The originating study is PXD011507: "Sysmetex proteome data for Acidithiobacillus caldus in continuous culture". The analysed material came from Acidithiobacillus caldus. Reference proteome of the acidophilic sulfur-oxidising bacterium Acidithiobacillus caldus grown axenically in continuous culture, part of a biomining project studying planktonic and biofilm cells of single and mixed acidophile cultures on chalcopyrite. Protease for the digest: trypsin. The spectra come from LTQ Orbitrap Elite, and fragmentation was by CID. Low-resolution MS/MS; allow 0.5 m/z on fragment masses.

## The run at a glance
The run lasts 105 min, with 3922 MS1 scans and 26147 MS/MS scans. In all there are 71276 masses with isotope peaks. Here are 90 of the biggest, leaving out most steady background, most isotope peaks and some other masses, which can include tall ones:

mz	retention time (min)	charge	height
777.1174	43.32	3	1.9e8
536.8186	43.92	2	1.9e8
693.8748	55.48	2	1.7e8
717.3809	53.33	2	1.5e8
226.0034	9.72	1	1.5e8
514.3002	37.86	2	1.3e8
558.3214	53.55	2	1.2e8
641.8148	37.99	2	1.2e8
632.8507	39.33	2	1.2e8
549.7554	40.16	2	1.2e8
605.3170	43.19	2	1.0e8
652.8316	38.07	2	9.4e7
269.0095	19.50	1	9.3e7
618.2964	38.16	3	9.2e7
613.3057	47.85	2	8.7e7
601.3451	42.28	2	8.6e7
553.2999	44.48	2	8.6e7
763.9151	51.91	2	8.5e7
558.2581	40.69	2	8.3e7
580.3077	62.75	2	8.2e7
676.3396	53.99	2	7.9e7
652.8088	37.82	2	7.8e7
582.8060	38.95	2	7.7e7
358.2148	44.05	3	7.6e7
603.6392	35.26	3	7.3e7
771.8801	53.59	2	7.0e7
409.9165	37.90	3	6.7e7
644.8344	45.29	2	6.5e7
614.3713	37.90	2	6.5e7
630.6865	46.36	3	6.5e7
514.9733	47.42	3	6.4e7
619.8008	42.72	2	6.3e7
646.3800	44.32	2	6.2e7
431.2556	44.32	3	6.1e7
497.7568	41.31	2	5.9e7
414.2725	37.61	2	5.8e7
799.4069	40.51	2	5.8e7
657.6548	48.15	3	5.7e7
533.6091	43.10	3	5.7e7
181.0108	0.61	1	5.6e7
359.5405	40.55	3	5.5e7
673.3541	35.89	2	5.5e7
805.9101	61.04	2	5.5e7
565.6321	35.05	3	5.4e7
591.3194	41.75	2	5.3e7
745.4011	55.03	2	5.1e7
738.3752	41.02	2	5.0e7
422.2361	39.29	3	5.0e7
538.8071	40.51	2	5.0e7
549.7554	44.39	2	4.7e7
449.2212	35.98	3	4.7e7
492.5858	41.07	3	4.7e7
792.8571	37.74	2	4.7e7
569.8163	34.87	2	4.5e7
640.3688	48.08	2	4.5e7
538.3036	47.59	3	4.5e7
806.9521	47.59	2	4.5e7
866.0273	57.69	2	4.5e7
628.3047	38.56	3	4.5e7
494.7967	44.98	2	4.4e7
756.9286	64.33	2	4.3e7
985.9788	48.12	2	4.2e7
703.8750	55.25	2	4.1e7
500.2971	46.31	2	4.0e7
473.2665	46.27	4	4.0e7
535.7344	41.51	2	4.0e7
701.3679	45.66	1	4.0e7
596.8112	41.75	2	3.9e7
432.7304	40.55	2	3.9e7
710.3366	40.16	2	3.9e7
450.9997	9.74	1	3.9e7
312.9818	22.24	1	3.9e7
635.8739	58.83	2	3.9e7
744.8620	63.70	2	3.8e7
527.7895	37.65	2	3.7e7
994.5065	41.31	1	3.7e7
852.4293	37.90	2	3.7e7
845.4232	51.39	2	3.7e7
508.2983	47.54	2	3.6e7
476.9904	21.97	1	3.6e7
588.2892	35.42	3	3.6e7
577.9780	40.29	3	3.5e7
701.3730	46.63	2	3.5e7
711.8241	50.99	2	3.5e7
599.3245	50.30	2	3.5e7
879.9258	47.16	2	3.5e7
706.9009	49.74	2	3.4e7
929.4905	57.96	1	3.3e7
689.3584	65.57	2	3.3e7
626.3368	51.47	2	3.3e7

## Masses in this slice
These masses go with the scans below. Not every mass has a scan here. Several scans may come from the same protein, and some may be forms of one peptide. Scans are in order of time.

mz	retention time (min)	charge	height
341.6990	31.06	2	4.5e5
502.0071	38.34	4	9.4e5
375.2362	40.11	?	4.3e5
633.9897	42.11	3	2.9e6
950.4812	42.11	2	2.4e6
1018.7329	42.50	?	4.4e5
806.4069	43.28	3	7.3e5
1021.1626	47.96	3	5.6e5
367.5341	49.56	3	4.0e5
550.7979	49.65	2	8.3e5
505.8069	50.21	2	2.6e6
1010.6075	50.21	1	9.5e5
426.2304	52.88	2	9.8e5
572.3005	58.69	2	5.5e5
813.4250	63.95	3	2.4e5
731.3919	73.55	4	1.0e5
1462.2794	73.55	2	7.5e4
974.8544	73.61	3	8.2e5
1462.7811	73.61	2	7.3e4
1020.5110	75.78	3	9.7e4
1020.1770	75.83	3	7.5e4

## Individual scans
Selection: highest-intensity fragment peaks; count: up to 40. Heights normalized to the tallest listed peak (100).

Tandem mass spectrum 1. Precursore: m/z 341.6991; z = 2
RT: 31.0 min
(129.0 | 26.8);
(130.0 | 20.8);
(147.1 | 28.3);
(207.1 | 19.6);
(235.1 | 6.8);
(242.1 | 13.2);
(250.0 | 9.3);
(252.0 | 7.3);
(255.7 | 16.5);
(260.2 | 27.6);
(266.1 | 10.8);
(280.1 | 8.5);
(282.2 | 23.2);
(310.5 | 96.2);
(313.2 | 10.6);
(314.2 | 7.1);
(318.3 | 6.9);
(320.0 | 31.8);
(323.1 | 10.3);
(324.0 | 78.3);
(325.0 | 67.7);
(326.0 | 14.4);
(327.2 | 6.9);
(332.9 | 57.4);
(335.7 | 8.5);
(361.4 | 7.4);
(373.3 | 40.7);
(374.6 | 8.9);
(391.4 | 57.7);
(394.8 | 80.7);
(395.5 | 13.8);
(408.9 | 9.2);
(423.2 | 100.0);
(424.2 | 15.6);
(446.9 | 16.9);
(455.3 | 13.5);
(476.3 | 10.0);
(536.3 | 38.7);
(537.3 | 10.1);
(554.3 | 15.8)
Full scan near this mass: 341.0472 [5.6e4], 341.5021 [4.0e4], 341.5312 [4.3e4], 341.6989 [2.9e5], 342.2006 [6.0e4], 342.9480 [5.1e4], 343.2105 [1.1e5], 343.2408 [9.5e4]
Ion assignments: 332.9: precursor-H2O 2+, 536.3: b6, 147.1: y1, 129.0: y1-H2O, 554.3: y6, 455.3: y5
ID: QVPPGGK
Reliability: 40%

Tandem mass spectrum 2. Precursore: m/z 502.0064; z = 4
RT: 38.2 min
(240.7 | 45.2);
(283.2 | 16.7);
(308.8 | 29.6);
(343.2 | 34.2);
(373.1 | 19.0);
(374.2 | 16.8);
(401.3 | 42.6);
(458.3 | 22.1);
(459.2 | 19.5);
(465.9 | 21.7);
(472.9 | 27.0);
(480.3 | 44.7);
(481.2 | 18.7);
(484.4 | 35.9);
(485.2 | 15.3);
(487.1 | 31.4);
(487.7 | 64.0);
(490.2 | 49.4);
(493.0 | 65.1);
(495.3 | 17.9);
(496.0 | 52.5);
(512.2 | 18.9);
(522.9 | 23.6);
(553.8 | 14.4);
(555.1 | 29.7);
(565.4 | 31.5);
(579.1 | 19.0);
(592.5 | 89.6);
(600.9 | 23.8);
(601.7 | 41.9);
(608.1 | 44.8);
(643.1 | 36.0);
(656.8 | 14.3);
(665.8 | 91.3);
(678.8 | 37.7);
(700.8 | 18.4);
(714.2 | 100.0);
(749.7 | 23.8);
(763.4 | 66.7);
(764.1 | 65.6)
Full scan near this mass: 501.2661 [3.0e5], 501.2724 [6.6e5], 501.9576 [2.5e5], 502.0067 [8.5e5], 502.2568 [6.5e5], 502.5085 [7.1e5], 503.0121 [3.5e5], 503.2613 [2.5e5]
Ion assignments: 714.2: b13 2+, 665.8: y13 2+, 763.4: b14 2+, 480.3: y4, 401.3: y12 3+ or b10 3+, 601.7: y12 2+ or b10 2+, 343.2: y3, 555.1: b15 3+, 579.1: y5 or b16 3+, 512.2: b4, 481.2: y4 iso1, 495.3: b4-NH3
ID: (-17.03)-QREDYEAGRLPGAVHAPR
Reliability: 99%

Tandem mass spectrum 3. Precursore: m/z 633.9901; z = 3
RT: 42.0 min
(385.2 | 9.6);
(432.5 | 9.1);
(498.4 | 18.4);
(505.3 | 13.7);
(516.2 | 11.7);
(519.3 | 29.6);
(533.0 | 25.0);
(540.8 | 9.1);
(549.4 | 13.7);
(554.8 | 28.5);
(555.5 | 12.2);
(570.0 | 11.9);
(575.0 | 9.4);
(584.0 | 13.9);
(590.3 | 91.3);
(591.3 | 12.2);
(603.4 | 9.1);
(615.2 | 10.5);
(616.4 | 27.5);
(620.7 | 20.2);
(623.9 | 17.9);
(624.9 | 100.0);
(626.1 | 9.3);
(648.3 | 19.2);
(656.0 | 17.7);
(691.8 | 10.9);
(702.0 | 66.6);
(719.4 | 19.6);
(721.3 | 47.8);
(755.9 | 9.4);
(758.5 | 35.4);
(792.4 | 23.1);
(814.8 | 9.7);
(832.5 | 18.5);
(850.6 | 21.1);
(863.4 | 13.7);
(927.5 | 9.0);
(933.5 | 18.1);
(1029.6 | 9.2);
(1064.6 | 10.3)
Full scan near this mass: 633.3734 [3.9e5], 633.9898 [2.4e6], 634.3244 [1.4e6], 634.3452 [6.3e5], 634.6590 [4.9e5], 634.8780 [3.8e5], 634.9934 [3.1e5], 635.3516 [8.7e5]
Ion assignments: 590.3: y5, 702.0: y14 2+, 721.3: y6, 758.5: y15 2+, 519.3: y4, 554.8: b12 2+, 792.4: y7, 850.6: y17 2+, 498.4: b5, 656.0: b14 2+, 863.4: y8, 591.3: y5 iso1, 516.2: y10 2+, 385.2: b4, 755.9: b16 2+, 432.5: y8 2+
ID: AEAILGAKDPAAAMAENEK
Reliability: 99%

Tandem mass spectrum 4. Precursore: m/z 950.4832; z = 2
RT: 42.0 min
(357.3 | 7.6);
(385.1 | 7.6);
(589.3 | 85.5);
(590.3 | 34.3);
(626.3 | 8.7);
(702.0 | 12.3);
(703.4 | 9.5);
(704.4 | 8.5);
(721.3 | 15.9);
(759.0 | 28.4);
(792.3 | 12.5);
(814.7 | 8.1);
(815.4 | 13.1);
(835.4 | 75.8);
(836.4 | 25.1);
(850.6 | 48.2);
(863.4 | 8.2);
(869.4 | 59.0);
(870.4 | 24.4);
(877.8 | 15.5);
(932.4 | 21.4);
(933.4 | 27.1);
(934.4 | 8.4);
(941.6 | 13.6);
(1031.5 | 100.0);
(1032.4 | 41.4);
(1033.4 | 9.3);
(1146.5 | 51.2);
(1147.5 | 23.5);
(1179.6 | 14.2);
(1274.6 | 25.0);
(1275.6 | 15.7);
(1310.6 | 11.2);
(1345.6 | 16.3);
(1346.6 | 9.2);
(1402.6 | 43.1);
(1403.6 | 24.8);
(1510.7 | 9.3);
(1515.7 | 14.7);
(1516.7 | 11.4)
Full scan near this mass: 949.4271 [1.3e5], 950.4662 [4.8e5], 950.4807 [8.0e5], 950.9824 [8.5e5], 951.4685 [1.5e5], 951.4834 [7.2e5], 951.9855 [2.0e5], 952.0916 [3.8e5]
Same neutral mass as scan 3, in a different charge state and at about the same time. The peaks in common include scan 3's b4, y6, y7, y8, y14 2+ and y17 2+.
Ion assignments: 1031.5: y10, 869.4: b9, 1146.5: y11, 850.6: y17 2+, 1402.6: y14, 1032.4: y10 iso1, 1274.6: y12, 1403.6: y14 iso1, 870.4: b9 iso1, 1147.5: y11 iso1, 1345.6: y13, 721.3: y6, 1275.6: y12 iso1, 1515.7: y15, 1179.6: b13, 941.6: precursor-H2O 2+, 815.4: y16 2+, 792.3: y7, 702.0: y14 2+, 1516.7: y15 iso1, 1310.6: b14, 703.4: y6-H2O, 1510.7: b16, 1346.6: y13 iso1, 626.3: b7, 934.4: y9, 863.4: y8, 385.1: b4, 357.3: a4
ID: AEAILGAKDPAAAMAENEK
Reliability: 99%

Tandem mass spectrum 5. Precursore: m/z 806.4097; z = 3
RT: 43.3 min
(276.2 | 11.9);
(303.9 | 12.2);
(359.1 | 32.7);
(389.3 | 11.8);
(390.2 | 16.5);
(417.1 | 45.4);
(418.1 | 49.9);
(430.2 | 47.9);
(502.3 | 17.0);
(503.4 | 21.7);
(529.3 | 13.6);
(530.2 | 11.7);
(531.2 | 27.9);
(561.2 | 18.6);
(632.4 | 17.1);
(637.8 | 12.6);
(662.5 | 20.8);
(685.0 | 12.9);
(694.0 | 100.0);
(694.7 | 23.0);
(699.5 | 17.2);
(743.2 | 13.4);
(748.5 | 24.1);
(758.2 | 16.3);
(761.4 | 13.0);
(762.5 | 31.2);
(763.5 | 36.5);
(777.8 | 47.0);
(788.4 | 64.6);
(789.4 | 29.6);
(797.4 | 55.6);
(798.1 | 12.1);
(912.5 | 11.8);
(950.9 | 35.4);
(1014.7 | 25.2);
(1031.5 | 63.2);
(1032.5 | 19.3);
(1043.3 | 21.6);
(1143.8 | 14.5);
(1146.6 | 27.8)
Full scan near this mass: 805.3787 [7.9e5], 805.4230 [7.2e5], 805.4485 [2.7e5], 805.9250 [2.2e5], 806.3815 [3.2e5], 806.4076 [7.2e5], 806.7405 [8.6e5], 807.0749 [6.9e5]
Compared with scan 4, this peptide measures about 517.26 Da heavier. Shared peaks include scan 4's y10 and y11. Shifted by that mass: scan 4's b7 to 1143.8 (b13 here).
Ion assignments: 694.0: b15 2+, 1031.5: y10, 777.8: b17 2+ or y24 3+, 950.9: y19 2+, 1146.6: y11, 1014.7: y20 2+ or b22 2+, 748.5: y23 3+, 1043.3: y21 2+, 1032.5: y10 iso1, 502.3: y4-NH3, 390.2: y3 or b5, 1143.8: b13, 761.4: a9, 685.0: b15-H2O 2+, 637.8: y12 2+, 276.2: y2
ID: SSSAGKAEAILGAKDPAAAMAENEK
Reliability: 90%

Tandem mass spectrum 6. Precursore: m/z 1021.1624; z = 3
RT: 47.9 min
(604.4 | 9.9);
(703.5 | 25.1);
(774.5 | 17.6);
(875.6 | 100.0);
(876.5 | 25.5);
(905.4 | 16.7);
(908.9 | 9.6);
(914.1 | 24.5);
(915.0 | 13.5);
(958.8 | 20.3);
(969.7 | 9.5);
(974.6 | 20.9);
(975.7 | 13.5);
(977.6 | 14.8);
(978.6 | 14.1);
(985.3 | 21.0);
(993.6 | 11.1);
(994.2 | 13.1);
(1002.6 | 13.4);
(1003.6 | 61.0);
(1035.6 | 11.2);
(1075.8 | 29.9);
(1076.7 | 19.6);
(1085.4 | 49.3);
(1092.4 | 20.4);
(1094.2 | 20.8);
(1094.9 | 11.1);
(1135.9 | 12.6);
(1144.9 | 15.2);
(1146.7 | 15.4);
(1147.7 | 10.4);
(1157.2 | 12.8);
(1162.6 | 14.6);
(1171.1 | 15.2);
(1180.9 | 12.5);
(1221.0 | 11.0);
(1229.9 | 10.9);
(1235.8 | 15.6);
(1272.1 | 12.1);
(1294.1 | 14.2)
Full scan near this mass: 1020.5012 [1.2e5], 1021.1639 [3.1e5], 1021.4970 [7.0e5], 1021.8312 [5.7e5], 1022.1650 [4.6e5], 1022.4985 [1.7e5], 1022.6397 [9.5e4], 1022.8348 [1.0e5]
Ion assignments: 875.6: y8, 1075.8: y10, 876.5: y8 iso1, 703.5: y6, 914.1: y18 2+, 974.6: y9, 1094.2: b22 2+, 1092.4: y22 2+, 958.8: b19 2+, 1076.7: y10 iso1, 774.5: y7, 1235.8: b12, 1146.7: y11, 1144.9: b23 2+, 1171.1: b24-H2O 2+, 975.7: y9 iso1, 994.2: b20 2+, 993.6: b10, 1229.9: b25 2+, 1147.7: y11 iso1, 604.4: y5
ID: GFDEATEEGGIEPAKDPATATVTAVQNNTK
Reliability: 90%

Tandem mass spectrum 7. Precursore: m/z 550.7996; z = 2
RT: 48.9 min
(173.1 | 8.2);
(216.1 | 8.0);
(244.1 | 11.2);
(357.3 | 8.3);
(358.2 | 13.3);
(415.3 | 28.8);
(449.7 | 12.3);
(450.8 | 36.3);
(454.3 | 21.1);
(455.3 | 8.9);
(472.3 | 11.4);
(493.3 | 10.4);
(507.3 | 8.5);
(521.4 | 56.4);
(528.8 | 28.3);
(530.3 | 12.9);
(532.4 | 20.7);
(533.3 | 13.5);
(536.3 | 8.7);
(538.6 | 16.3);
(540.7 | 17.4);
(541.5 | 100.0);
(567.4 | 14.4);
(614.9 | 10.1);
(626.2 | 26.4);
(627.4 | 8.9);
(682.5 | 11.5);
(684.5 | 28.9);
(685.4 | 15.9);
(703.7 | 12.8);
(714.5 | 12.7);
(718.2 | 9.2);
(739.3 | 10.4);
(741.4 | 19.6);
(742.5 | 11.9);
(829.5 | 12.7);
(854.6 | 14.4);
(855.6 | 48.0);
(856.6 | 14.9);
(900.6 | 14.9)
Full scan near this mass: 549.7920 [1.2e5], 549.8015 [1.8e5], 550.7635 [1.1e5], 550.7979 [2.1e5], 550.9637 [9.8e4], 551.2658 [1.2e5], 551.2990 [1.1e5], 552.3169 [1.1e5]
Ion assignments: 541.5: precursor-H2O 2+, 855.6: b8, 450.8: y8 2+, 415.3: y7 2+, 454.3: y4, 900.6: y8, 856.6: b8 iso1, 567.4: y5, 829.5: y7, 714.5: y6, 455.3: y4 iso1, 507.3: y9 2+
ID: SLADFIHAAR
Reliability: 99%

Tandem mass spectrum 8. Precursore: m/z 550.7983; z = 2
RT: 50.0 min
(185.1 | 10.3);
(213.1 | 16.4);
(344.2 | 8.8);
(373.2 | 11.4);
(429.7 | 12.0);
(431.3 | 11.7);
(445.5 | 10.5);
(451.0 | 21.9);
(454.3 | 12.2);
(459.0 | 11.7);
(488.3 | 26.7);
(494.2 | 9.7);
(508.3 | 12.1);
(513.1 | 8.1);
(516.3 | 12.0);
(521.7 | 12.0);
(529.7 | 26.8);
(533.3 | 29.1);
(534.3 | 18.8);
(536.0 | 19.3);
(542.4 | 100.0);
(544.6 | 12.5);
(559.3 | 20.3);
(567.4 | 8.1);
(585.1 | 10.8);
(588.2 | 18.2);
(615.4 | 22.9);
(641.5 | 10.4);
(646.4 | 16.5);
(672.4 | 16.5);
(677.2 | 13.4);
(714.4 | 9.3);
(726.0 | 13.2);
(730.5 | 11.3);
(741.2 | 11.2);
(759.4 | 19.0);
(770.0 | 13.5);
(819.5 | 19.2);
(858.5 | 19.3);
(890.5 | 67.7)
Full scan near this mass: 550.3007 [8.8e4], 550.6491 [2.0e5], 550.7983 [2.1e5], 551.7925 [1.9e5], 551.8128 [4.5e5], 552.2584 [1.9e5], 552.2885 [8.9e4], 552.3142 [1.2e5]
Same precursor as scan 7. Shared peaks include that scan's y4, y5, y6 and y8 2+.
Ion assignments: 451.0: y8 2+, 454.3: y4, 516.3: b5-H2O, 714.4: y6, 567.4: y5
ID: SLADFIHAAR
Reliability: 90%

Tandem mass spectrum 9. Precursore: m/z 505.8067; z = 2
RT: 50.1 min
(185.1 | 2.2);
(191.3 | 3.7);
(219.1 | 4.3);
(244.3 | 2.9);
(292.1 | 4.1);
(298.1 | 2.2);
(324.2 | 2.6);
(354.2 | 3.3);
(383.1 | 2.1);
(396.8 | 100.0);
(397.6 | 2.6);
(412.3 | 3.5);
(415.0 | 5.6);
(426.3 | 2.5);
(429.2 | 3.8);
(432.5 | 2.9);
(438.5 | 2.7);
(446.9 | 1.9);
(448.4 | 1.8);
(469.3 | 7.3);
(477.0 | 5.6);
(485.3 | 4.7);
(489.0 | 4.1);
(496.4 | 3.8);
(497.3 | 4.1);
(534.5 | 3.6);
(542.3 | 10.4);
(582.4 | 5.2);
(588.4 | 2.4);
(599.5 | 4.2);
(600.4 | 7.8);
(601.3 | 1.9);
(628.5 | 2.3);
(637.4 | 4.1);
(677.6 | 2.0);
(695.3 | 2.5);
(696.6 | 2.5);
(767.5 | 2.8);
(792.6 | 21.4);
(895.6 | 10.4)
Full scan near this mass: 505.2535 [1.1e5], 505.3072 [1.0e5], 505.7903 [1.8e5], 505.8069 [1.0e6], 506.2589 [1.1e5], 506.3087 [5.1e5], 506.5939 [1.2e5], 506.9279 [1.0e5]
Ion assignments: 396.8: y8 2+, 792.6: y8, 895.6: b9, 542.3: b5, 469.3: y5, 582.4: y6, 219.1: b2, 599.5: b6, 429.2: b4, 191.3: a2, 412.3: y4, 244.3: y2, 767.5: b8
ID: AFPIIGPAKP
Reliability: 99%

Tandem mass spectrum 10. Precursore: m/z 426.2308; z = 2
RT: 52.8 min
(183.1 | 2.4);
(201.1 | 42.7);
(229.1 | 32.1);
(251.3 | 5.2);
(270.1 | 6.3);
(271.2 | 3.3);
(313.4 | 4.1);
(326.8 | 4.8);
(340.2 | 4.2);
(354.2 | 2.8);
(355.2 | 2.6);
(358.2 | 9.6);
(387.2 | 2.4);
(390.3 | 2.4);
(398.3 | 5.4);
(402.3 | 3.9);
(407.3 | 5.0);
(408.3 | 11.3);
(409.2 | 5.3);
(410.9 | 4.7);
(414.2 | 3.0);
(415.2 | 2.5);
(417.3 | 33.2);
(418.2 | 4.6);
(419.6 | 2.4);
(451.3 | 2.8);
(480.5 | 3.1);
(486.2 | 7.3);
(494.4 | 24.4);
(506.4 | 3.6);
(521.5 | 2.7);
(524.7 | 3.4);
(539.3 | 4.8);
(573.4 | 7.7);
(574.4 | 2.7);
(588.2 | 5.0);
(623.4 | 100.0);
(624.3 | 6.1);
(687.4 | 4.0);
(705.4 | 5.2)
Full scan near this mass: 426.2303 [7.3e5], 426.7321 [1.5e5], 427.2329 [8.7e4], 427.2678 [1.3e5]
Ion assignments: 623.4: y5, 201.1: a2, 417.3: precursor-H2O 2+, 229.1: b2, 494.4: y4, 358.2: b3, 624.3: y5 iso1, 705.4: b6, 407.3: y3, 340.2: b3-H2O, 687.4: b6-H2O, 390.3: y3-NH3
ID: DLESFLK
Reliability: 99%

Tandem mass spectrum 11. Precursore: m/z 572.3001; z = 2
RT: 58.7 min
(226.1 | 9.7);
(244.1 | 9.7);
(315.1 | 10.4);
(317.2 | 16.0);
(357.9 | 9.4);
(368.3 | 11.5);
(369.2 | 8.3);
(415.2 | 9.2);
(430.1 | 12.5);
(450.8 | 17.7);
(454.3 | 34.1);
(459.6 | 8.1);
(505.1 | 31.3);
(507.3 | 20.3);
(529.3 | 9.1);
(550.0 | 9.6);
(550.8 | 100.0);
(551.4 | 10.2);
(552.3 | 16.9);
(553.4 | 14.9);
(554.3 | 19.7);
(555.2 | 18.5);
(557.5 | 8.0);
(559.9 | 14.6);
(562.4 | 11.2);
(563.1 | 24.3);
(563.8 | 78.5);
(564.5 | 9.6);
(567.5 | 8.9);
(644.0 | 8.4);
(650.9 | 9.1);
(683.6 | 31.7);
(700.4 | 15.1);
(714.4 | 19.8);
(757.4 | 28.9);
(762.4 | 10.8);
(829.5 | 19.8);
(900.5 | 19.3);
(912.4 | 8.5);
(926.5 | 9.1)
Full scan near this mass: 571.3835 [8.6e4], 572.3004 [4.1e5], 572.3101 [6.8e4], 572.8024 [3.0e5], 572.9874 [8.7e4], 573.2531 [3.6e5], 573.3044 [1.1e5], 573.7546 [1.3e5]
Compared with scan 7, this peptide measures about 43.00 Da heavier. Shared peaks include scan 7's y4, y5, y6, y7, y7 2+, y8, y8 2+ and y9 2+.
Ion assignments: 563.8: precursor-H2O 2+, 454.3: y4, 507.3: y9 2+, 829.5: y7, 714.4: y6, 900.5: y8, 450.8: y8 2+, 317.2: y3, 430.1: b4, 315.1: b3, 226.1: b2-H2O, 244.1: b2, 357.9: y6 2+, 415.2: y7 2+, 567.5: y5
ID: (+43.01)-SLADFIHAAR
Reliability: 85%

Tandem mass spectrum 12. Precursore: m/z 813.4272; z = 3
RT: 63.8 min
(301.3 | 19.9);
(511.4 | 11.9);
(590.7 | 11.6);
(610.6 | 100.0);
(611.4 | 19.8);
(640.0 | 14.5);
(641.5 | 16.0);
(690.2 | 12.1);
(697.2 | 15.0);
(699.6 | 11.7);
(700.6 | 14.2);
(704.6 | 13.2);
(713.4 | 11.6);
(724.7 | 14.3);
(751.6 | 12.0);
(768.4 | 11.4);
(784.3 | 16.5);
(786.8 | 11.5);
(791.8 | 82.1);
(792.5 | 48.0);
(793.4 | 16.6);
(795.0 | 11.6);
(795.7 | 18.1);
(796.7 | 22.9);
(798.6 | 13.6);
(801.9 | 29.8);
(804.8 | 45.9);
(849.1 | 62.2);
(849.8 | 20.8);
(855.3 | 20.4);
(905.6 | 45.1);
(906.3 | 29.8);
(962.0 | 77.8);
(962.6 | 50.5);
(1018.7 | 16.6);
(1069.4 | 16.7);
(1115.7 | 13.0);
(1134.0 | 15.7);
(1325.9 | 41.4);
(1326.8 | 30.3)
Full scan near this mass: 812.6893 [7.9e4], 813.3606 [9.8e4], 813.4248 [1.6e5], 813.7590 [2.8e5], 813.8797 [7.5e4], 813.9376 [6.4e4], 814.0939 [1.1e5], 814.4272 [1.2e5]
Ion assignments: 791.8: y15 2+, 962.0: y18 2+, 849.1: y16 2+, 905.6: y17 2+, 855.3: b17 2+, 1069.4: y20 2+, 1018.7: y19 2+, 1134.0: y21 2+, 640.0: y12 2+, 798.6: b16 2+, 704.6: y13 2+, 713.4: y6-NH3 or y20 3+
ID: ATETLLIDSSEGIGHALVQEAQR
Reliability: 99%

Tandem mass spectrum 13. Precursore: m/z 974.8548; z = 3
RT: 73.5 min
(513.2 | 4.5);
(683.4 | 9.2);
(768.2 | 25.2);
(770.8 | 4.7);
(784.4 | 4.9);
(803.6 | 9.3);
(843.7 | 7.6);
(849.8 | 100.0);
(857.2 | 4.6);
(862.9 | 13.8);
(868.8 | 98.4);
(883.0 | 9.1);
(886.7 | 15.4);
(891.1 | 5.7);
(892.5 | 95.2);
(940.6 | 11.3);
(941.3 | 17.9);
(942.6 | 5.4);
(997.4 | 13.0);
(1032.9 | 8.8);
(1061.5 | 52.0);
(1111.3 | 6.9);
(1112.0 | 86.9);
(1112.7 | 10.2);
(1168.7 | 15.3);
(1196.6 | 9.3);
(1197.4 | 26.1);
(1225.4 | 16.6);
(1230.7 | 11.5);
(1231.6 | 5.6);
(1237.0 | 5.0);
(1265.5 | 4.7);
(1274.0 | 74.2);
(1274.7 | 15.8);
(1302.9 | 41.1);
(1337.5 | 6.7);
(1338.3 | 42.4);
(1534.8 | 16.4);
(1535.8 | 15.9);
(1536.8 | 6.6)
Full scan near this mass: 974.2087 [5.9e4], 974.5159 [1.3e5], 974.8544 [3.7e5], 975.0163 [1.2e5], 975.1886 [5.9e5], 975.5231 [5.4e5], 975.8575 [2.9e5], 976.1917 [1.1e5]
Ion assignments: 849.8: y25 3+, 868.8: y26 3+, 892.5: y27 3+, 1112.0: y21 2+, 1274.0: y25 2+, 1061.5: y20 2+, 1302.9: b26 2+, 941.3: y28 3+, 1225.4: y24 2+, 997.4: y18 2+, 1230.7: y11, 940.6: y17 2+, 1196.6: y23 2+, 683.4: b8-H2O or b15-H2O 2+, 1032.9: y19 2+, 891.1: y16 2+, 1231.6: y11 iso1, 784.4: b9-H2O, 770.8: y14 2+, 513.2: b6-H2O
ID: TFAGPGGLTGALVQIDGHPNILYLTPDGK
Reliability: 90%

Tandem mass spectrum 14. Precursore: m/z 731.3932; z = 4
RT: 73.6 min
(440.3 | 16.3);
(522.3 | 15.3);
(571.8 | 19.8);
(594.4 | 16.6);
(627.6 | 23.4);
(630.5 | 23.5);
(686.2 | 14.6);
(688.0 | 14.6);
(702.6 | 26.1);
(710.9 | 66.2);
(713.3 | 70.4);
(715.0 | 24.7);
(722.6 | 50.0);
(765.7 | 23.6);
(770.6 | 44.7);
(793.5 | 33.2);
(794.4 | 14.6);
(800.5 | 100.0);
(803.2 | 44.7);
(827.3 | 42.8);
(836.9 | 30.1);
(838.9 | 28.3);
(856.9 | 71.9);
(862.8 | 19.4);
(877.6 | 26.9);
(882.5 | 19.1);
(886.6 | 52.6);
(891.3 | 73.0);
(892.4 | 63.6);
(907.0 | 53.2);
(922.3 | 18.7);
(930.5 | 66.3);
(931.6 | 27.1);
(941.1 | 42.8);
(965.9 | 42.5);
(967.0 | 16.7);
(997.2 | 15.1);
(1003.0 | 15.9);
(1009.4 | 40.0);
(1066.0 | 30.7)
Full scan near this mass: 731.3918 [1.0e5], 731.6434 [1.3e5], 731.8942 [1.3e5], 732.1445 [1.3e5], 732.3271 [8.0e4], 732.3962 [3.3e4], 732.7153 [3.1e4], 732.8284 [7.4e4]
The same neutral mass as scan 13, at another charge and at about the same time. Recurring here: scan 13's y14 2+, y16 2+ and y18 2+.
Ion assignments: 891.3: y16 2+, 930.5: b11, 770.6: y14 2+, 827.3: y15 2+, 1009.4: b21 2+, 793.5: y7, 1066.0: b22 2+, 931.6: b11 iso1, 630.5: y6, 594.4: y16 3+, 997.2: y18 2+, 794.4: y7 iso1
ID: TFAGPGGLTGALVQIDGHPNILYLTPDGK
Reliability: 90%

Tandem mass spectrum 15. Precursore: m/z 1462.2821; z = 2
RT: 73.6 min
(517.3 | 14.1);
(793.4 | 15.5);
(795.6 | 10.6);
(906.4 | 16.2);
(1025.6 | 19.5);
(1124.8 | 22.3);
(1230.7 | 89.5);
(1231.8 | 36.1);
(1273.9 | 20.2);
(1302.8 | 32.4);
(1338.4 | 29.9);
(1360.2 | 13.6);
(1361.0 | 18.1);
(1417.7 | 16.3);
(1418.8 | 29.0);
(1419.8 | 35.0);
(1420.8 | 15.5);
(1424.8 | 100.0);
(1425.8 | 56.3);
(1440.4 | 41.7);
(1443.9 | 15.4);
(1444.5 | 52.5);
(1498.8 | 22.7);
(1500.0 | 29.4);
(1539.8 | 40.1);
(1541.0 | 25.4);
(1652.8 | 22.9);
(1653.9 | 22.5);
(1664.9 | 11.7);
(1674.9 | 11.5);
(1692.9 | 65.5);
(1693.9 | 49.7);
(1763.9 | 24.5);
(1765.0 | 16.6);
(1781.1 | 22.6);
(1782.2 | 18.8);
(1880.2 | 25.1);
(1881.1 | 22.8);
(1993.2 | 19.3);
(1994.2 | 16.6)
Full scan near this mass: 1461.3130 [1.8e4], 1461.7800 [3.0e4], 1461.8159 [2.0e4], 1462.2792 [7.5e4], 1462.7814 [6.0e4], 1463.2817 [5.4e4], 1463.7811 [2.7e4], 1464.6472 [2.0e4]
Ion assignments: 1424.8: y13, 1230.7: y11, 1692.9: b18, 1425.8: y13 iso1, 1693.9: b18 iso1, 1539.8: y14, 1231.8: y11 iso1, 1541.0: y14 iso1, 1880.2: y17, 1763.9: y16-NH3, 1652.8: y15, 1881.1: y17 iso1, 1498.8: b16, 1781.1: y16, 1653.9: y15 iso1, 1273.9: y25 2+, 1025.6: b12-H2O, 1993.2: y18, 1782.2: y16 iso1, 1994.2: y18 iso1, 1765.0: y16-NH3 iso1, 906.4: y8, 793.4: y7, 517.3: y5, 1360.2: b27 2+, 1664.9: a18, 1674.9: b18-H2O
ID: TFAGPGGLTGALVQIDGHPNILYLTPDGK selected as M+1
Reliability: 90%

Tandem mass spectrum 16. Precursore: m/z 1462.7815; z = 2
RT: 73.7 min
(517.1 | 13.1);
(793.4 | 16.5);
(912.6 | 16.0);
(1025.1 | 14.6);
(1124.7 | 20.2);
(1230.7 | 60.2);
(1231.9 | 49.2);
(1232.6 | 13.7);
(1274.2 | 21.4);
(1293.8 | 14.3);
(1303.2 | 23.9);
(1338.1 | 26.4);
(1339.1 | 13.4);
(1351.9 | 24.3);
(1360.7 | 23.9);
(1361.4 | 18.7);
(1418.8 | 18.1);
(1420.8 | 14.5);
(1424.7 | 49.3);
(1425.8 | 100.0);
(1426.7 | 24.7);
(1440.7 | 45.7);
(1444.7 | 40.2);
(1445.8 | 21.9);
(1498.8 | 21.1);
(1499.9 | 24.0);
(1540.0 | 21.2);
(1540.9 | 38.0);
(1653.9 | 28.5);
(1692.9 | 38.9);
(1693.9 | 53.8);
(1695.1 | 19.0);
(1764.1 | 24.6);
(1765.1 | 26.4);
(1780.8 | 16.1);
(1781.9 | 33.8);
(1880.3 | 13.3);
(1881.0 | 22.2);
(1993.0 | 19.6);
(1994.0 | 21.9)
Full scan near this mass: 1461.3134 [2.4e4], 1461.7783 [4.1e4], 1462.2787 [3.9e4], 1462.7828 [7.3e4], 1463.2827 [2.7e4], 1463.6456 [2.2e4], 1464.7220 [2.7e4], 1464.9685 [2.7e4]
Ion assignments: 1425.8: y13, 1692.9: b18, 1540.9: y14, 1781.9: y16, 1653.9: y15, 1426.7: y13 iso1, 1351.9: b27-H2O 2+ or y12-NH3, 1499.9: b16 iso1, 1303.2: b26 2+ or y26 2+, 1360.7: b27 2+, 1881.0: y17, 1274.2: y25 2+, 1498.8: b16, 1124.7: b13-H2O, 793.4: y7, 912.6: b11-H2O, 1293.8: y26-H2O 2+, 517.1: y5
ID: TFAGPGGLTGALVQIDGHPN(+0.98)ILYLTPDGK selected as M+1
Reliability: 80%
Other candidates: TFAGPGGLTGALVQIDGHPNILYLTPDGK selected as M+2 (5%)

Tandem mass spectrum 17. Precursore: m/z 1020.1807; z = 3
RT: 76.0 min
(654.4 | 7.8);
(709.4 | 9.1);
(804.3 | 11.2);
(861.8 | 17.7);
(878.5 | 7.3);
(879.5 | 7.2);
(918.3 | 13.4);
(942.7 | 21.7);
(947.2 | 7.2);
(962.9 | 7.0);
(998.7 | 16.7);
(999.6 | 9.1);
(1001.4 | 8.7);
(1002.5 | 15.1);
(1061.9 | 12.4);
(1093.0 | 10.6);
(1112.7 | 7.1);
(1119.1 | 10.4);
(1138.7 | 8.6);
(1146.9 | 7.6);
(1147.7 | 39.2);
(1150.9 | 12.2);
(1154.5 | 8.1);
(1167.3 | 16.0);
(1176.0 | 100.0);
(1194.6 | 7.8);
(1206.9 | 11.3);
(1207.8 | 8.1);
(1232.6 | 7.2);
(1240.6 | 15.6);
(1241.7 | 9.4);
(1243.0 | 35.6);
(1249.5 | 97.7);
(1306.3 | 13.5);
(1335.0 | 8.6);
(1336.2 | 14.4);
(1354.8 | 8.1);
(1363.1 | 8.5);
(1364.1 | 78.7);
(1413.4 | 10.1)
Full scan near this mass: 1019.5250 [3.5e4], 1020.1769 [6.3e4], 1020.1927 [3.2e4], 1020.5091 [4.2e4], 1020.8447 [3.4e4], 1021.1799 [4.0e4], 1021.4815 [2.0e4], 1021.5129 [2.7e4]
Ion assignments: 1176.0: y24 2+, 1249.5: y25 2+, 1243.0: b25-H2O 2+ or b25-NH3 2+, 861.8: y18 2+ or b17-H2O 2+, 918.3: y19 2+, 1061.9: y21 2+, 804.3: y17 2+, 709.4: b6, 1363.1: y27 2+, 654.4: y6, 1146.9: y23 2+, 947.2: b19-H2O 2+
ID: AYVDLFGGNTWLDSGSGLGGNDHAPVLGLR
Reliability: 90%

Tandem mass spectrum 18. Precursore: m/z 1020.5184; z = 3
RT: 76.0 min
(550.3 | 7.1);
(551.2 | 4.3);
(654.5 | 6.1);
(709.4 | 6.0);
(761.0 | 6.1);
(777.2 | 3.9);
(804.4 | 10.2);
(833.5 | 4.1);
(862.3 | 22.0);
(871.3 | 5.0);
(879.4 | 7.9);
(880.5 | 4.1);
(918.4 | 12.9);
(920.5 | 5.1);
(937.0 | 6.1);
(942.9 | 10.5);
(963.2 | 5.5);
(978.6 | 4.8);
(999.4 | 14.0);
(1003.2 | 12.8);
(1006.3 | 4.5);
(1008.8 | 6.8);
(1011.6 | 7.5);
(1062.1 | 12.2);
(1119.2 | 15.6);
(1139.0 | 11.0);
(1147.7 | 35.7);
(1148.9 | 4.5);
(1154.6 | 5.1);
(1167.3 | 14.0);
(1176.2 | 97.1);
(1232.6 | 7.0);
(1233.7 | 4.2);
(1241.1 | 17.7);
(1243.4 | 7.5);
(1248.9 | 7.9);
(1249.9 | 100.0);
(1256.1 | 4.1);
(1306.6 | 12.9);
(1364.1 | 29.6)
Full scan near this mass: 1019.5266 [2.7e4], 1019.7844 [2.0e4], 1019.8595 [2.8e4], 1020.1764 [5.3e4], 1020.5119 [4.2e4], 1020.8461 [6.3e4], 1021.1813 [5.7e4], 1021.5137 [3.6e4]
Against scan 17, the neutral mass is about 1.01 Da heavier. The peaks in common include that scan's b6, y6, y17 2+, y21 2+, y24 2+ and y25 2+.
Ion assignments: 1249.9: y25 2+, 1176.2: y24 2+, 1147.7: y23 2+, 1364.1: y27 2+, 1119.2: y22 2+, 1167.3: y24-H2O 2+, 918.4: y19 2+ or b18-H2O 2+, 1306.6: y26 2+, 1062.1: y21 2+, 1139.0: y23-NH3 2+ or y23-H2O 2+, 942.9: y28 3+, 804.4: y17 2+, 1011.6: y20 2+, 761.0: y16 2+, 654.5: y6, 709.4: b6, 920.5: b9-NH3
ID: AYVDLFGGNTWLDSGSGLGGN(+0.98)DHAPVLGLR
Reliability: 70%

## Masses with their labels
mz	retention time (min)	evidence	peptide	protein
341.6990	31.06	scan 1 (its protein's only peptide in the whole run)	QVPPGGK (only a guess)	dabB, if the peptide is right (rests on one peptide)
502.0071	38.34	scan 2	(-17.03)-QREDYEAGRLPGAVHAPR	Sulfurtransferase (A0A1E7YY94)
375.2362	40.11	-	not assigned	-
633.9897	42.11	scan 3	AEAILGAKDPAAAMAENEK	Thiol:disulfide interchange protein (A0A1E7YL24)
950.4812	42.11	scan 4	AEAILGAKDPAAAMAENEK	Thiol:disulfide interchange protein (A0A1E7YL24)
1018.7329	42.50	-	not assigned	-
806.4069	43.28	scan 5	SSSAGKAEAILGAKDPAAAMAENEK	Thiol:disulfide interchange protein (A0A1E7YL24)
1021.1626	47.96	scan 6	GFDEATEEGGIEPAKDPATATVTAVQNNTK	Thiol:disulfide interchange protein (A0A1E7YL24)
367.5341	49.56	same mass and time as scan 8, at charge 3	SLADFIHAAR	Sulfurtransferase (A0A1E7YY94)
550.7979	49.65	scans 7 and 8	SLADFIHAAR	Sulfurtransferase (A0A1E7YY94)
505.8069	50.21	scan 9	AFPIIGPAKP	Flagellar motor protein MotB (A0A1E7YM80)
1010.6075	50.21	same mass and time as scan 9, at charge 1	AFPIIGPAKP	Flagellar motor protein MotB (A0A1E7YM80)
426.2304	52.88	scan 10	DLESFLK	Thiol:disulfide interchange protein (A0A1E7YL24)
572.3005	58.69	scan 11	(+43.01)-SLADFIHAAR	Sulfurtransferase (A0A1E7YY94)
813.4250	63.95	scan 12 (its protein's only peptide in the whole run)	ATETLLIDSSEGIGHALVQEAQR	Universal stress protein (A0A1E7Z2Y5) (rests on one peptide)
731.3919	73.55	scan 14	TFAGPGGLTGALVQIDGHPNILYLTPDGK	Thiol:disulfide interchange protein (A0A1E7YL24)
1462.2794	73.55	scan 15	TFAGPGGLTGALVQIDGHPNILYLTPDGK selected as M+1	Thiol:disulfide interchange protein (A0A1E7YL24)
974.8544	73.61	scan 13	TFAGPGGLTGALVQIDGHPNILYLTPDGK	Thiol:disulfide interchange protein (A0A1E7YL24)
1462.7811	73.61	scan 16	TFAGPGGLTGALVQIDGHPN(+0.98)ILYLTPDGK selected as M+1 (uncertain)	Thiol:disulfide interchange protein (A0A1E7YL24)
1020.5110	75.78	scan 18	AYVDLFGGNTWLDSGSGLGGN(+0.98)DHAPVLGLR (uncertain)	Flagellar motor protein MotB (A0A1E7YM80), if the peptide is right
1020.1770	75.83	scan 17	AYVDLFGGNTWLDSGSGLGGNDHAPVLGLR	Flagellar motor protein MotB (A0A1E7YM80)

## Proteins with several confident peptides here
- Scans 2, 7, 8 and 11: 2 peptides of Sulfurtransferase (BAE30_04685, A0A1E7YY94). These scans cover residues 6-15 and 43-60 of its 139 residues.
- Scans 3, 4, 5, 6, 10, 13, 14, 15 and 16: 5 peptides of Thiol:disulfide interchange protein (BAE27_10760, A0A1E7YL24). These scans cover residues 59-87, 180-234 and 266-272 of its 285 residues.
- Scans 9 and 17: 2 peptides of Flagellar motor protein MotB (BAE27_08370, A0A1E7YM80). These scans cover residues 27-56 and 188-197 of its 197 residues. Scan 18 may belong here too.